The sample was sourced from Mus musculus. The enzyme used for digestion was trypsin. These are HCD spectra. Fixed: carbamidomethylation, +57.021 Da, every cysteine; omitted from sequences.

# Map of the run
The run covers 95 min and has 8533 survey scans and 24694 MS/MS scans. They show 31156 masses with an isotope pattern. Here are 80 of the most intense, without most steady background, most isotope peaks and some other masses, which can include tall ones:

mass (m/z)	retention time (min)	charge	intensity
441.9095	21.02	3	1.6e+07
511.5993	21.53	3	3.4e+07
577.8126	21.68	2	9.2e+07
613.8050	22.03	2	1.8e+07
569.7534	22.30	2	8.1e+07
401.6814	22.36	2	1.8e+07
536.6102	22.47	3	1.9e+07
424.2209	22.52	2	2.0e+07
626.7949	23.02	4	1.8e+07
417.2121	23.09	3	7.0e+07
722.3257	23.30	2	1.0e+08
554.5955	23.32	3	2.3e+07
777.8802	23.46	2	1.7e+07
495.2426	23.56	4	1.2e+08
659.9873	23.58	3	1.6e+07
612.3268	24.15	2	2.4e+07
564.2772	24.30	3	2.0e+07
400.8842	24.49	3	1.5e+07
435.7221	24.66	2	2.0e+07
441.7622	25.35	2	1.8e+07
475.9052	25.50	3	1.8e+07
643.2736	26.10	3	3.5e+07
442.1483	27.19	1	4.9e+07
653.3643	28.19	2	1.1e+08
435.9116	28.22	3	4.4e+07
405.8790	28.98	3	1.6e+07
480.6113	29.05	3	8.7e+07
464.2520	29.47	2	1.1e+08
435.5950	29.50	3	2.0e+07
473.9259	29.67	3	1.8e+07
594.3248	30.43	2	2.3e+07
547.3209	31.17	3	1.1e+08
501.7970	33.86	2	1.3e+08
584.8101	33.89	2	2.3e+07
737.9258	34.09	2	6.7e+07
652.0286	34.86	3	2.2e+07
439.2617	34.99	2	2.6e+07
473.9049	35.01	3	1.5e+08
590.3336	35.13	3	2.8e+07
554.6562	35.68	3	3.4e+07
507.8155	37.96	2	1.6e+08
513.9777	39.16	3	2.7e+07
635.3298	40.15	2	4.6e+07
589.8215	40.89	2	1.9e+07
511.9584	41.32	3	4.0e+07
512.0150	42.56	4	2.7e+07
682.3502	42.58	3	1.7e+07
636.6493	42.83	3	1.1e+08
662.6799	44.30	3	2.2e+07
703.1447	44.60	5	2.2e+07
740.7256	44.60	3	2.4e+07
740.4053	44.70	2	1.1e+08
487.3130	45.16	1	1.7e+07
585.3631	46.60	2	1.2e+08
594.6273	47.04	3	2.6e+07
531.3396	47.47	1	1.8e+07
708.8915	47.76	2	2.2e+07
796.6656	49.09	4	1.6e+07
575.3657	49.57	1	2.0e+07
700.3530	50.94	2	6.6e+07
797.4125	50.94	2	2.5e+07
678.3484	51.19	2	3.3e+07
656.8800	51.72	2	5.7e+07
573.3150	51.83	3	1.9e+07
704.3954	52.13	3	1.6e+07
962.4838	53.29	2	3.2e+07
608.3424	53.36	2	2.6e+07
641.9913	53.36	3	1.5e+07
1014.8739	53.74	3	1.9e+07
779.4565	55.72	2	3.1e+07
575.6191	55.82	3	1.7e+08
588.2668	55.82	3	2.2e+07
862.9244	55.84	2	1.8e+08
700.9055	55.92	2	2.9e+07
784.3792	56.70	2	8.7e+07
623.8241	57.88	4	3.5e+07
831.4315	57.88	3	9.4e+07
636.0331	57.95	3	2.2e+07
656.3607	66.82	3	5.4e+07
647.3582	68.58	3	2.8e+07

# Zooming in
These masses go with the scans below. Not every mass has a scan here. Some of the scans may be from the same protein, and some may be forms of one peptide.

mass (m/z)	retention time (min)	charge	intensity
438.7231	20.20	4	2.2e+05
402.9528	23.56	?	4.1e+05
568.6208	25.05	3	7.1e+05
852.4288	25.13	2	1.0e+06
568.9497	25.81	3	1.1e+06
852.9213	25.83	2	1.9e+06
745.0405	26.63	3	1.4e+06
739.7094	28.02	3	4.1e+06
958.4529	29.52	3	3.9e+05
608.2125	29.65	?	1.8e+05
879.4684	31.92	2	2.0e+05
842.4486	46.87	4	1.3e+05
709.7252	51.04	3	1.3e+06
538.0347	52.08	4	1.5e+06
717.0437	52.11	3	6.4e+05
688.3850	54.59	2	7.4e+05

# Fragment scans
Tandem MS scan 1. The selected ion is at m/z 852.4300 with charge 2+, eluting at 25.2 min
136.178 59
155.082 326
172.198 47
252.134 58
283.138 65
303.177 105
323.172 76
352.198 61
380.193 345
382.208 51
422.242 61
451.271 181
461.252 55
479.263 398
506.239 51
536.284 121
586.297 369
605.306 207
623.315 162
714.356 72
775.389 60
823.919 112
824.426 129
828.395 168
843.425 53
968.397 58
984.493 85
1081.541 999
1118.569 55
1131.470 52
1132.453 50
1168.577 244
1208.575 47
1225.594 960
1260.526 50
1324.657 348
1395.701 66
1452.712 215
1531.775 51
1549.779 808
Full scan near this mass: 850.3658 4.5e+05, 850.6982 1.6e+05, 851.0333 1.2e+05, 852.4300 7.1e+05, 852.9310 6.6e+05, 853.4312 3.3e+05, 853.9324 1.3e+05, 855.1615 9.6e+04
Rank 1: GPPGAVGSPGVNGAPGEAGR
Assignment confidence: confident, 99%
Runners-up: none
Fragment ions: b2 at 155.082, b3 at 252.134, internal-GAPG at 283.138, y3 at 303.177, internal-PPGA at 323.172, a5 at 352.198, b5 at 380.193, internal-PGAVG at 382.208, internal-PPGAV at 422.242, b6-18 at 461.252, b6 at 479.263, b7 at 536.284, y6 at 586.297, b8-18 at 605.306, b8 at 623.315, y8 at 714.356, y18^2 at 775.389, y19^2 at 823.919, y19^2 M+1 at 824.426, y9 at 828.395, precursor-18^2 at 843.425, y11 at 984.493, y12 at 1081.541, b14 at 1118.569, y13 at 1168.577, y14-17 at 1208.575, y14 at 1225.594, y15 at 1324.657, y16 at 1395.701, y17 at 1452.712, y18-18 at 1531.775, y18 at 1549.779

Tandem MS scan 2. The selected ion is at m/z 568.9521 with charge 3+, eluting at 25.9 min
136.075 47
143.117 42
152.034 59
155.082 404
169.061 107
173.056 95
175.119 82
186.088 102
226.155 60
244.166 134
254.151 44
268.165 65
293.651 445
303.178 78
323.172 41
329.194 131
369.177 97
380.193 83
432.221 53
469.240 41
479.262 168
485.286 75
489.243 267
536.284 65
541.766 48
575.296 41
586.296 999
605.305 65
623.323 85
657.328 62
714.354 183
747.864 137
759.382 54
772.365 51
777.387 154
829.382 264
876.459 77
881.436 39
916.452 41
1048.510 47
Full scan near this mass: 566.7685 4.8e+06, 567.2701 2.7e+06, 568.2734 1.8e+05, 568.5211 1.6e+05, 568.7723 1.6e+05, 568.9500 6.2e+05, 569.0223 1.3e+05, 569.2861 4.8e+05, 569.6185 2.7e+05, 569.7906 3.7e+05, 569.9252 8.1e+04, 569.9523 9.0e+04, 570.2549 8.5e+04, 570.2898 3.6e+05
Relative to scan 1, the neutral mass is about 0.99 Da heavier. Recurring here: that scan's b2, b5, b6, b7, y3, y6 and y8. Shifted by that mass: scan 1's y9 to 829.382.
Rank 1: GPPGAVGSPGVN(+0.98)GAPGEAGR
Assignment confidence: confident, 98%
Runners-up: none
Fragment ions: b2 at 155.082, internal-N(+0.98)G at 173.056, y1 at 175.119, internal-PGV at 254.151, y6^2 at 293.651, y3 at 303.178, internal-PPGA at 323.172, internal-PGVN(+0.98) at 369.177, b5 at 380.193, y4 at 432.221, internal-PGAVGS at 469.240, b6 at 479.262, y5 at 489.243, b7 at 536.284, y12^2 at 541.766, y6 at 586.296, b8-18 at 605.305, y7 at 657.328, y8 at 714.354, b10-18 at 759.382, b10 at 777.387, y9 at 829.382, b11 at 876.459, b13 at 1048.510

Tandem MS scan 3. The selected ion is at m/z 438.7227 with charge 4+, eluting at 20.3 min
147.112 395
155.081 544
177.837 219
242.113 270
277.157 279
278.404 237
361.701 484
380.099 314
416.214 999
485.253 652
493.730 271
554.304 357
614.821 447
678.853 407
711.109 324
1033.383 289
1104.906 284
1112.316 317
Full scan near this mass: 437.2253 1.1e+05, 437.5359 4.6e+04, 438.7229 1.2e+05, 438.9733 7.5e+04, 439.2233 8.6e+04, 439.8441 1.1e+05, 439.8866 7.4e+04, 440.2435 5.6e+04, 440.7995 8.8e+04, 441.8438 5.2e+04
Rank 1: GPSGPQGIRGDKGEPGDK
Assignment confidence: probable, 90%
Runners-up: none
Fragment ions: y1 at 147.112, b2 at 155.081, b3 at 242.113, y4 at 416.214, y14^3 at 485.253, y12^2 at 614.821, y13^2 at 678.853

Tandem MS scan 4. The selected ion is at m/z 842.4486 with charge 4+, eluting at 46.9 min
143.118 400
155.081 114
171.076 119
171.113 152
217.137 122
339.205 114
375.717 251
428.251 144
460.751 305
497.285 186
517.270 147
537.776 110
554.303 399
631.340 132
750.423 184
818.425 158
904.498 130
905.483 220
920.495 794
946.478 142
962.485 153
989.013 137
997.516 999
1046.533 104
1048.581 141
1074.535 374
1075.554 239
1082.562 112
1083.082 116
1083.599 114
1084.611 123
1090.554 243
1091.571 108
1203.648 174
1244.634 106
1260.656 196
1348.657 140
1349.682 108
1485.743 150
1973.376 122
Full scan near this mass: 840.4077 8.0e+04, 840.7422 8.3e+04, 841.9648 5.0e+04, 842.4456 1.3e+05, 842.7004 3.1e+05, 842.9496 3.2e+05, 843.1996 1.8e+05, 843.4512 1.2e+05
Rank 1: unknown

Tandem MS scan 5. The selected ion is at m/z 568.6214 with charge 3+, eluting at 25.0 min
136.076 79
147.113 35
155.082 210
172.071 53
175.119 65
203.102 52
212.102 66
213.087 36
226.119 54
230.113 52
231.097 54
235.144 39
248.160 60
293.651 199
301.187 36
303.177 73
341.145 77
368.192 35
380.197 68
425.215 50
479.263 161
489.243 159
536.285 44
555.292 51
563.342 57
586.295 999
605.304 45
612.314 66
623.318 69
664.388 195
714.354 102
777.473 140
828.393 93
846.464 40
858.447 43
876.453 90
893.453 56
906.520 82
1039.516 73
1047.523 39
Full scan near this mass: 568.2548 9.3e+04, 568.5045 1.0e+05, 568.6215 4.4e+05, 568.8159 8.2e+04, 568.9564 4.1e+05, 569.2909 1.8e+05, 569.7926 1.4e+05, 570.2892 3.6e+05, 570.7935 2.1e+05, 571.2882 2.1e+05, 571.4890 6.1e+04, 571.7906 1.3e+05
Same neutral mass as scan 1, at another charge and at about the same time. Recurring here: that scan's b5, b6, b7, b8, y3, y6, y8 and y9.
Rank 1: GPPGAVGSPGVNGAPGEAGR
Assignment confidence: confident, 99%
Runners-up: none
Fragment ions: b2 at 155.082, internal-NG at 172.071, y1 at 175.119, internal-PGA at 226.119, y6^2 at 293.651, y3 at 303.177, internal-PGVN at 368.192, b5 at 380.197, internal-PGVNG at 425.215, b6 at 479.263, y5 at 489.243, b7 at 536.285, y6 at 586.295, b8-18 at 605.304, b8 at 623.318, y8 at 714.354, y9 at 828.393, b11-18 at 858.447, b11 at 876.453, b13 at 1047.523
Probable second peptide in the scan: GATEITTTITK (2+, m/z 568.32): y1 at 147.113, b3 at 230.113, y2 at 248.160, y5 at 563.342, y6 at 664.388, y7 at 777.473, y8 at 906.520

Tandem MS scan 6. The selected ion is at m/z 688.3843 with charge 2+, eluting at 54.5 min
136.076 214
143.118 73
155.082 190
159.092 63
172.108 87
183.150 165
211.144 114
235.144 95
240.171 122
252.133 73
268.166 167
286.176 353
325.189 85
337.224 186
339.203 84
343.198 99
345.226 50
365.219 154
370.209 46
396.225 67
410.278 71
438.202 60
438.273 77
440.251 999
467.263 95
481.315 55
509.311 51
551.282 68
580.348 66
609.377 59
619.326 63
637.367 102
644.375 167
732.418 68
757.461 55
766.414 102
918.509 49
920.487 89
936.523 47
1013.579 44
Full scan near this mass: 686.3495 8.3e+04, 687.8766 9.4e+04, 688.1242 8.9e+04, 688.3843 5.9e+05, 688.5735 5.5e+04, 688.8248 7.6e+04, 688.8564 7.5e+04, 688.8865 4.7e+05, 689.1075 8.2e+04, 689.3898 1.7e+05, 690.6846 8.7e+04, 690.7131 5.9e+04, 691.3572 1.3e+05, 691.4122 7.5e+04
Rank 1: GLPGIAGALGEPGPLG
Assignment confidence: confident, 98%
Runners-up: none
Fragment ions: a2 at 143.118, internal-PG at 155.082, internal-LP-28 at 183.150, internal-LP at 211.144, a3 at 240.171, internal-PGP at 252.133, b3 at 268.166, y3 at 286.176, b4 at 325.189, internal-PGIA at 339.203, y4 at 343.198, internal-PGPL at 365.219, internal-PGIAG at 396.225, a5 at 410.278, b5 at 438.273, y5 at 440.251, internal-PGIAGA at 467.263, a6 at 481.315, b6 at 509.311, y6-18 at 551.282, a8 at 609.377, b8 at 637.367, b11-18 at 918.509, y11-18 at 920.487, b11 at 936.523

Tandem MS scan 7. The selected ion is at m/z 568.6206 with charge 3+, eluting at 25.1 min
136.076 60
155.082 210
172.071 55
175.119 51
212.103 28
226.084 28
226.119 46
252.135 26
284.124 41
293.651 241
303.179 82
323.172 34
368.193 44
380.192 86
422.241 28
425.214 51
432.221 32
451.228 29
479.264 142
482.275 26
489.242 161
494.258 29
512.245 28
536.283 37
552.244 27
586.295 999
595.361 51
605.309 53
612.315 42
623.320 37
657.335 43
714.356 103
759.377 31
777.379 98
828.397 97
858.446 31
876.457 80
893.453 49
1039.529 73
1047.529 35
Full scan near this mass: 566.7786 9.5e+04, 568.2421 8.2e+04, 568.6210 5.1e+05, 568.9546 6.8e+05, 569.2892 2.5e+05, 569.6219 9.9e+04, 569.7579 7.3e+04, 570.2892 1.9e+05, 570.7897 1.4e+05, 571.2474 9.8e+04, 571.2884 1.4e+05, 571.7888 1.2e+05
The same precursor as scan 5 and at about the same time. The peaks in common include scan 5's b13, y1, y3, y5, y6, y6^2, y8 and y9.
Rank 1: GPPGAVGSPGVNGAPGEAGR
Assignment confidence: confident, 99%
Runners-up: none
Fragment ions: b2 at 155.082, internal-NG at 172.071, y1 at 175.119, internal-PGA at 226.119, b3 at 252.135, internal-PGE at 284.124, y6^2 at 293.651, y3 at 303.179, internal-PPGA at 323.172, internal-PGVN at 368.193, b5 at 380.192, internal-PPGAV at 422.241, internal-PGVNG at 425.214, y4 at 432.221, b6 at 479.264, y5 at 489.242, b7 at 536.283, y6 at 586.295, b8-18 at 605.309, b8 at 623.320, y7 at 657.335, y8 at 714.356, b10-18 at 759.377, y9 at 828.397, b11-18 at 858.446, b11 at 876.457, b13 at 1047.529

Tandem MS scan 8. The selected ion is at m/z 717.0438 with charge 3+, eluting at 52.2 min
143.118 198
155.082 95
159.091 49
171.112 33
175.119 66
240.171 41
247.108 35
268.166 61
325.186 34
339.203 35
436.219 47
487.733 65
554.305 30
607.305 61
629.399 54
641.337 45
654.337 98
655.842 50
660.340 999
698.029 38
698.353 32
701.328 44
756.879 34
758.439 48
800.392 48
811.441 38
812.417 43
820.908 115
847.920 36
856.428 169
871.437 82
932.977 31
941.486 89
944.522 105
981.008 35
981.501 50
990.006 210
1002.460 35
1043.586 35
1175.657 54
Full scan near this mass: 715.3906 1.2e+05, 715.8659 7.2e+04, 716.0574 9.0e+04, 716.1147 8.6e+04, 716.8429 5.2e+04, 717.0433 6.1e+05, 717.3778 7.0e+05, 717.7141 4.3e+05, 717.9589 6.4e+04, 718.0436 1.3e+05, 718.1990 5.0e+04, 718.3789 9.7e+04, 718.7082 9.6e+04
Rank 1: GLPGIAGALGEPGPLGISGPPGAR and a calcium ion in place of two protons (+37.947 Da), position not fixed by the fragments
Assignment confidence: possible, 40%
Runners-up: none
Fragment ions: a2 at 143.118, b2 at 171.112, y1 at 175.119, a3 at 240.171, b3 at 268.166, b4 at 325.186, internal-PGIA at 339.203, y6 at 554.305, y7 at 641.337, y22^3 at 660.340, y16^2 at 756.879, y9 at 811.441, y18^2 at 820.908, y19-17^2 at 847.920, y19^2 at 856.428, y21^2 at 941.486, y22-18^2 at 981.008, y22-17^2 at 981.501, y22^2 at 990.006, y13 at 1175.657

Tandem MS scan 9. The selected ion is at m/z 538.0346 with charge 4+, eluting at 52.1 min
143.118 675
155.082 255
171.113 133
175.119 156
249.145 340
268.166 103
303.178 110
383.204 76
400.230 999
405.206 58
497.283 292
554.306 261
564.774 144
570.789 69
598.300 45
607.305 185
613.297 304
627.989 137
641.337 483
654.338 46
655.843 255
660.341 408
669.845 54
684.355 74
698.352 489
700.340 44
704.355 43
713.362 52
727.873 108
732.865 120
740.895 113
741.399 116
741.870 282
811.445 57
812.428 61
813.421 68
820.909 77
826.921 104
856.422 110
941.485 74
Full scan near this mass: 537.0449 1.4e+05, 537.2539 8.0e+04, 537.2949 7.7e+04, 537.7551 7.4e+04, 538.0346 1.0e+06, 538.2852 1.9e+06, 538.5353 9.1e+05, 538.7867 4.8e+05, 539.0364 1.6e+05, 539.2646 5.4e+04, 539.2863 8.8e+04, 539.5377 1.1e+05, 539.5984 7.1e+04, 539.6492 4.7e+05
Rank 1: GLPGIAGALGEPGPLGISGPPGAR with a calcium ion in place of two protons (+37.947 Da) (unlocalised)
Assignment confidence: probable, 90%
Runners-up: none
Fragment ions: a2 at 143.118, internal-PG at 155.082, b2 at 171.113, y1 at 175.119, y5^2 at 249.145, b3 at 268.166, y3 at 303.178, y4-17 at 383.204, y4 at 400.230, y5 at 497.283, y6 at 554.306, y7 at 641.337, y15^2 at 700.340, y9 at 811.445, y18^2 at 820.909, y19^2 at 856.422, y21^2 at 941.485

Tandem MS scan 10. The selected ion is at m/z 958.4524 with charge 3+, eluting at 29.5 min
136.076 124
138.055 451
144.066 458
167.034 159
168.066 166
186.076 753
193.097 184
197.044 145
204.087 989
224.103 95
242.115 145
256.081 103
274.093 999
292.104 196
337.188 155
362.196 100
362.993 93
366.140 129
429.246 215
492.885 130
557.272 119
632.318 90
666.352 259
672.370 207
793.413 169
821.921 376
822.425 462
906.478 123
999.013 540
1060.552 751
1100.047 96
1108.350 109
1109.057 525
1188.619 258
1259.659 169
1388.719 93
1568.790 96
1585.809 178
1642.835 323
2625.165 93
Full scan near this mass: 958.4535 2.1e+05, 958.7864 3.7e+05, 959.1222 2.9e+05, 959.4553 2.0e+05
Rank 1: unidentified

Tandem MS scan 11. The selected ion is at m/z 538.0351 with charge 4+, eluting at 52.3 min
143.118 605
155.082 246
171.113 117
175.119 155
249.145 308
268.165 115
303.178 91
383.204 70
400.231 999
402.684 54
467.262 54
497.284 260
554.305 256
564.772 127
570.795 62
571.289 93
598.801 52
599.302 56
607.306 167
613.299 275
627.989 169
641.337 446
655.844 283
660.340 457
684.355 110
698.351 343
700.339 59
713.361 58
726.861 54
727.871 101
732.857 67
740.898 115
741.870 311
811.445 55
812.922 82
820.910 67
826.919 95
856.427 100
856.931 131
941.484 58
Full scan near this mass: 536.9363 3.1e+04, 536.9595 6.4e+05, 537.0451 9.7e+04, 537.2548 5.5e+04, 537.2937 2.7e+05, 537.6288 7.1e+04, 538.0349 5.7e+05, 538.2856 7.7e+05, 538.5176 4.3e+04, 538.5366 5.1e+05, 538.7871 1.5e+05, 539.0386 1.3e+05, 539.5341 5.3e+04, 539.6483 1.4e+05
Same precursor as scan 9 and at about the same time. Shared peaks include scan 9's y5^2, y6, y7, y9, y15^2, y18^2, y19^2 and y21^2.
Rank 1: GLPGIAGALGEPGPLGISGPPGAR + a calcium ion in place of two protons (+37.947 Da) (site open)
Assignment confidence: probable, 90%
Runners-up: none
Fragment ions: a2 at 143.118, internal-PG at 155.082, b2 at 171.113, y1 at 175.119, y5^2 at 249.145, b3 at 268.165, y3 at 303.178, y4-17 at 383.204, y4 at 400.231, internal-PGIAGA at 467.262, y5 at 497.284, y6 at 554.305, y7 at 641.337, y15^2 at 700.339, y9 at 811.445, y18^2 at 820.910, y19^2 at 856.427, y19^2 M+1 at 856.931, y21^2 at 941.484

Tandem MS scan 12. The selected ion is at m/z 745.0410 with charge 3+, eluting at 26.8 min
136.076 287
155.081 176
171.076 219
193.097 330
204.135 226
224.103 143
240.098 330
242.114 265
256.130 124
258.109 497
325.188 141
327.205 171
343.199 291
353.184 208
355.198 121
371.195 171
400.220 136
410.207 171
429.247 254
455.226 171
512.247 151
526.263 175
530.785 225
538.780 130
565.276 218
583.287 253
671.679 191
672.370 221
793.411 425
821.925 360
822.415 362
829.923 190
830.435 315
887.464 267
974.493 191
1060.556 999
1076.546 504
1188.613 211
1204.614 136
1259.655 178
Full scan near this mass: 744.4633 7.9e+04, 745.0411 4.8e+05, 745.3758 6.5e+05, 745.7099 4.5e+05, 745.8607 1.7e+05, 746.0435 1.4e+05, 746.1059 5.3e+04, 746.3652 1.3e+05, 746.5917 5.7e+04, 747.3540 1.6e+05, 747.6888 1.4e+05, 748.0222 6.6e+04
Rank 1: GYP(+15.99)GSIGPTGAAGAPGPHGSVGPAGK
Assignment confidence: possible, 40%
Runners-up: none
Fragment ions: Imm-Y at 136.076, a2 at 193.097, y2 at 204.135, internal-P(+15.99)GS-18 at 240.098, internal-GPT at 256.130, internal-P(+15.99)GS at 258.109, internal-VGPA at 325.188, y4-17 at 355.198, internal-P(+15.99)GSI at 371.195, y5 at 429.247, internal-PTGAAG at 455.226, y12^2 at 530.785, y24^3 at 671.679, y8 at 672.370, y19^2 at 793.411, y20^2 at 821.925, y12 at 1060.556, y14 at 1188.613, y15 at 1259.655

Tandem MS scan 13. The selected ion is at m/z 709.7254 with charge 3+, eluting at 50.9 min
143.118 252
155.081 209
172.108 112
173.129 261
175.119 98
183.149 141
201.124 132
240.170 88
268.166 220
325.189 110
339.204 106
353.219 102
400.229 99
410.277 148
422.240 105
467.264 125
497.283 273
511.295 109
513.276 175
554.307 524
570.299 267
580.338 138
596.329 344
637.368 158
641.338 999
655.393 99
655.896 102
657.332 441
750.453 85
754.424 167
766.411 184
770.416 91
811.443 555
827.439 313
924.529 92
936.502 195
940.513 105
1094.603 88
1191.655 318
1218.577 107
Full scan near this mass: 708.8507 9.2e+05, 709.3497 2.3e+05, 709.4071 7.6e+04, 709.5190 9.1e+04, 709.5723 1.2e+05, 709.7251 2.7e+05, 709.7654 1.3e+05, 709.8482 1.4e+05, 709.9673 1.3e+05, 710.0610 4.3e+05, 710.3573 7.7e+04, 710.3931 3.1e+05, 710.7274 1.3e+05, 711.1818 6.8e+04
Against scan 9, the neutral mass is about 21.95 Da lighter. The peaks in common include that scan's b3, y1, y4, y5, y6, y7 and y9.
Rank 1: GLPGIAGALGEP(+15.99)GPLGISGPPGAR
Assignment confidence: likely, 65%
Runners-up: none
Fragment ions: a2 at 143.118, internal-PG at 155.081, internal-IS-28 at 173.129, y1 at 175.119, internal-IS at 201.124, a3 at 240.170, b3 at 268.166, b4 at 325.189, internal-PGIA at 339.204, y4 at 400.229, internal-PGIAGA at 467.264, y5 at 497.283, y11^2 at 511.295, y6 at 554.307, y13^2 at 596.329, b8 at 637.368, y7 at 641.338, b9 at 750.453, y8 at 754.424, y9 at 811.443, y10 at 924.529, y13 at 1191.655

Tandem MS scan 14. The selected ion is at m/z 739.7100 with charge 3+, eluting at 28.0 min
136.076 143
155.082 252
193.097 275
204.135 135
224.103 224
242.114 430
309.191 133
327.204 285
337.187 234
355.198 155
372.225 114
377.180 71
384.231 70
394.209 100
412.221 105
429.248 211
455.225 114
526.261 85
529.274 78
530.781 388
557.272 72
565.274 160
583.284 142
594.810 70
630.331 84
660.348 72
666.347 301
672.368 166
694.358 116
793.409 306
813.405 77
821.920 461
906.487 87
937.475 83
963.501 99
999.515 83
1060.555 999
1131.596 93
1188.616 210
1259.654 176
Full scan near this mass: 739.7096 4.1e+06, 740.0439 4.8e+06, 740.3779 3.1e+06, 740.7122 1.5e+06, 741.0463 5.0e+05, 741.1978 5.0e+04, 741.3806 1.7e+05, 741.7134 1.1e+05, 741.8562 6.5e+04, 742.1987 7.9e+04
Rank 1: GYPGSIGPTGAAGAPGPHGSVGPAGK
Assignment confidence: confident, 99%
Runners-up: none
Fragment ions: Imm-Y at 136.076, internal-PG at 155.082, a2 at 193.097, y2 at 204.135, internal-PGS-18 at 224.103, internal-PGS at 242.114, y4-17 at 355.198, y4 at 372.225, y5-17 at 412.221, y5 at 429.248, internal-PTGAAG at 455.225, y12^2 at 530.781, b6-18 at 557.272, y14^2 at 594.810, y15^2 at 630.331, y24^3 at 666.347, y8 at 672.368, y17^2 at 694.358, y19^2 at 793.409, y20-17^2 at 813.405, y20^2 at 821.920, y10 at 906.487, y11 at 963.501, y12 at 1060.555, y13 at 1131.596, y14 at 1188.616, y15 at 1259.654

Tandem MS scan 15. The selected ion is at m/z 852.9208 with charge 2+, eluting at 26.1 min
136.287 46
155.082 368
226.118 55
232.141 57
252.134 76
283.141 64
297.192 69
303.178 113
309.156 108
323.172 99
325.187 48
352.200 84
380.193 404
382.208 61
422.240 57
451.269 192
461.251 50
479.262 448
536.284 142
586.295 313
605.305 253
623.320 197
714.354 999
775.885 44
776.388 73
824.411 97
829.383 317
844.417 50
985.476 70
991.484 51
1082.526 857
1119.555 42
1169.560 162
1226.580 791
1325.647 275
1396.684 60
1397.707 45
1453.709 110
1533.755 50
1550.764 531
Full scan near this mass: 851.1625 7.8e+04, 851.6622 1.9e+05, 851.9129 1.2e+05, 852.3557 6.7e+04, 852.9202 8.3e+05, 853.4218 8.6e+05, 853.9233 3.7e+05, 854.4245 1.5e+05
The same neutral mass as scan 2, in a different charge state and at about the same time. Shared peaks include scan 2's b2, b5, b6, b7, y3, y6, y8 and y9.
Rank 1: GPPGAVGSPGVN(+0.98)GAPGEAGR
Assignment confidence: confident, 99%
Runners-up: none
Fragment ions: b2 at 155.082, internal-PGA at 226.118, y2 at 232.141, b3 at 252.134, internal-GAPG at 283.141, y3 at 303.178, b4 at 309.156, internal-PPGA at 323.172, internal-PGAV at 325.187, a5 at 352.200, b5 at 380.193, internal-PGAVG at 382.208, internal-PPGAV at 422.240, a6 at 451.269, b6-18 at 461.251, b6 at 479.262, b7 at 536.284, y6 at 586.295, b8-18 at 605.305, b8 at 623.320, y8 at 714.354, y18^2 at 775.885, y18^2 M+1 at 776.388, y19^2 at 824.411, y9 at 829.383, precursor-17^2 at 844.417, y11 at 985.476, b12 at 991.484, y12 at 1082.526, b14 at 1119.555, y13 at 1169.560, y14 at 1226.580, y15 at 1325.647, y16 at 1396.684, y17 at 1453.709, y18 at 1550.764

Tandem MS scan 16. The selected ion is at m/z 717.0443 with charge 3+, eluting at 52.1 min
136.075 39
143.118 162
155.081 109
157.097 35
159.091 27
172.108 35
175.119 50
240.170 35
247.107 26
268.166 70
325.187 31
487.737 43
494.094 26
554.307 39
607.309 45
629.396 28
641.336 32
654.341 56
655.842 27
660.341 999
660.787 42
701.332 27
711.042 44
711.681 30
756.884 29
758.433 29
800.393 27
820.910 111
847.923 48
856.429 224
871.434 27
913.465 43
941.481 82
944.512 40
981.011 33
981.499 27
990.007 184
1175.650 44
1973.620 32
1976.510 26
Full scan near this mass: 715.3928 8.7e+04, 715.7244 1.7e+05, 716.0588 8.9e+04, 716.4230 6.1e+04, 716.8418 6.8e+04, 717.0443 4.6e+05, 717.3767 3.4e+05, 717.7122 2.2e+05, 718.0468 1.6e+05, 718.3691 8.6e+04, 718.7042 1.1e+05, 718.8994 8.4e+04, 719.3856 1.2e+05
Rank 1: GLPGIAGALGEPGPLGISGPPGAR with a calcium ion in place of two protons (+37.947 Da); the site is not settled
Assignment confidence: possible, 40%
Runners-up: none
Fragment ions: a2 at 143.118, internal-PG at 155.081, y1 at 175.119, a3 at 240.170, b3 at 268.166, b4 at 325.187, y6 at 554.307, y7 at 641.336, y22^3 at 660.341, precursor-18^3 at 711.042, y16^2 at 756.884, y18^2 at 820.910, y19-17^2 at 847.923, y19^2 at 856.429, y21^2 at 941.481, y22-18^2 at 981.011, y22-17^2 at 981.499, y22^2 at 990.007, y13 at 1175.650

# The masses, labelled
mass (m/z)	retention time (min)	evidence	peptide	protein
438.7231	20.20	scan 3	GPSGPQGIRGDKGEPGDK	Col1a2
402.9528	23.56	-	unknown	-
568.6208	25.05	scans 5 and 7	GPPGAVGSPGVNGAPGEAGR	Col1a2
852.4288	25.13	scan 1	GPPGAVGSPGVNGAPGEAGR	Col1a2
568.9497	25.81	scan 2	GPPGAVGSPGVN(+0.98)GAPGEAGR	Col1a2
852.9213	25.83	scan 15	GPPGAVGSPGVN(+0.98)GAPGEAGR	Col1a2
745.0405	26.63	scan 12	GYP(+15.99)GSIGPTGAAGAPGPHGSVGPAGK (only a guess)	Col1a2, if the peptide is right
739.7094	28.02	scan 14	GYPGSIGPTGAAGAPGPHGSVGPAGK	Col1a2
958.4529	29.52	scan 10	unknown	-
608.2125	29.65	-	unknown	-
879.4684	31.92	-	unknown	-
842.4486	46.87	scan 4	unknown	-
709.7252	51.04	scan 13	GLPGIAGALGEP(+15.99)GPLGISGPPGAR (uncertain)	Col1a2, if the peptide is right
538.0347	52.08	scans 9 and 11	GLPGIAGALGEPGPLGISGPPGAR plus a calcium ion in place of two protons (+37.947 Da), site not determined	Col1a2
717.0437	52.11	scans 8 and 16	GLPGIAGALGEPGPLGISGPPGAR plus a calcium ion in place of two protons (+37.947 Da), site not determined (only a guess)	Col1a2, if the peptide is right
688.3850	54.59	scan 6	GLPGIAGALGEPGPLG	Col1a2

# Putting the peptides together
- Scans 1, 2, 3, 5, 6, 7, 9, 11, 14 and 15: 5 peptides of Collagen alpha-2(I) chain (Col1a2, Q01149). These scans cover residues 889-932, 955-980 and 1003-1020 of its 1372 residues. Scans 8, 12, 13 and 16 may belong here too.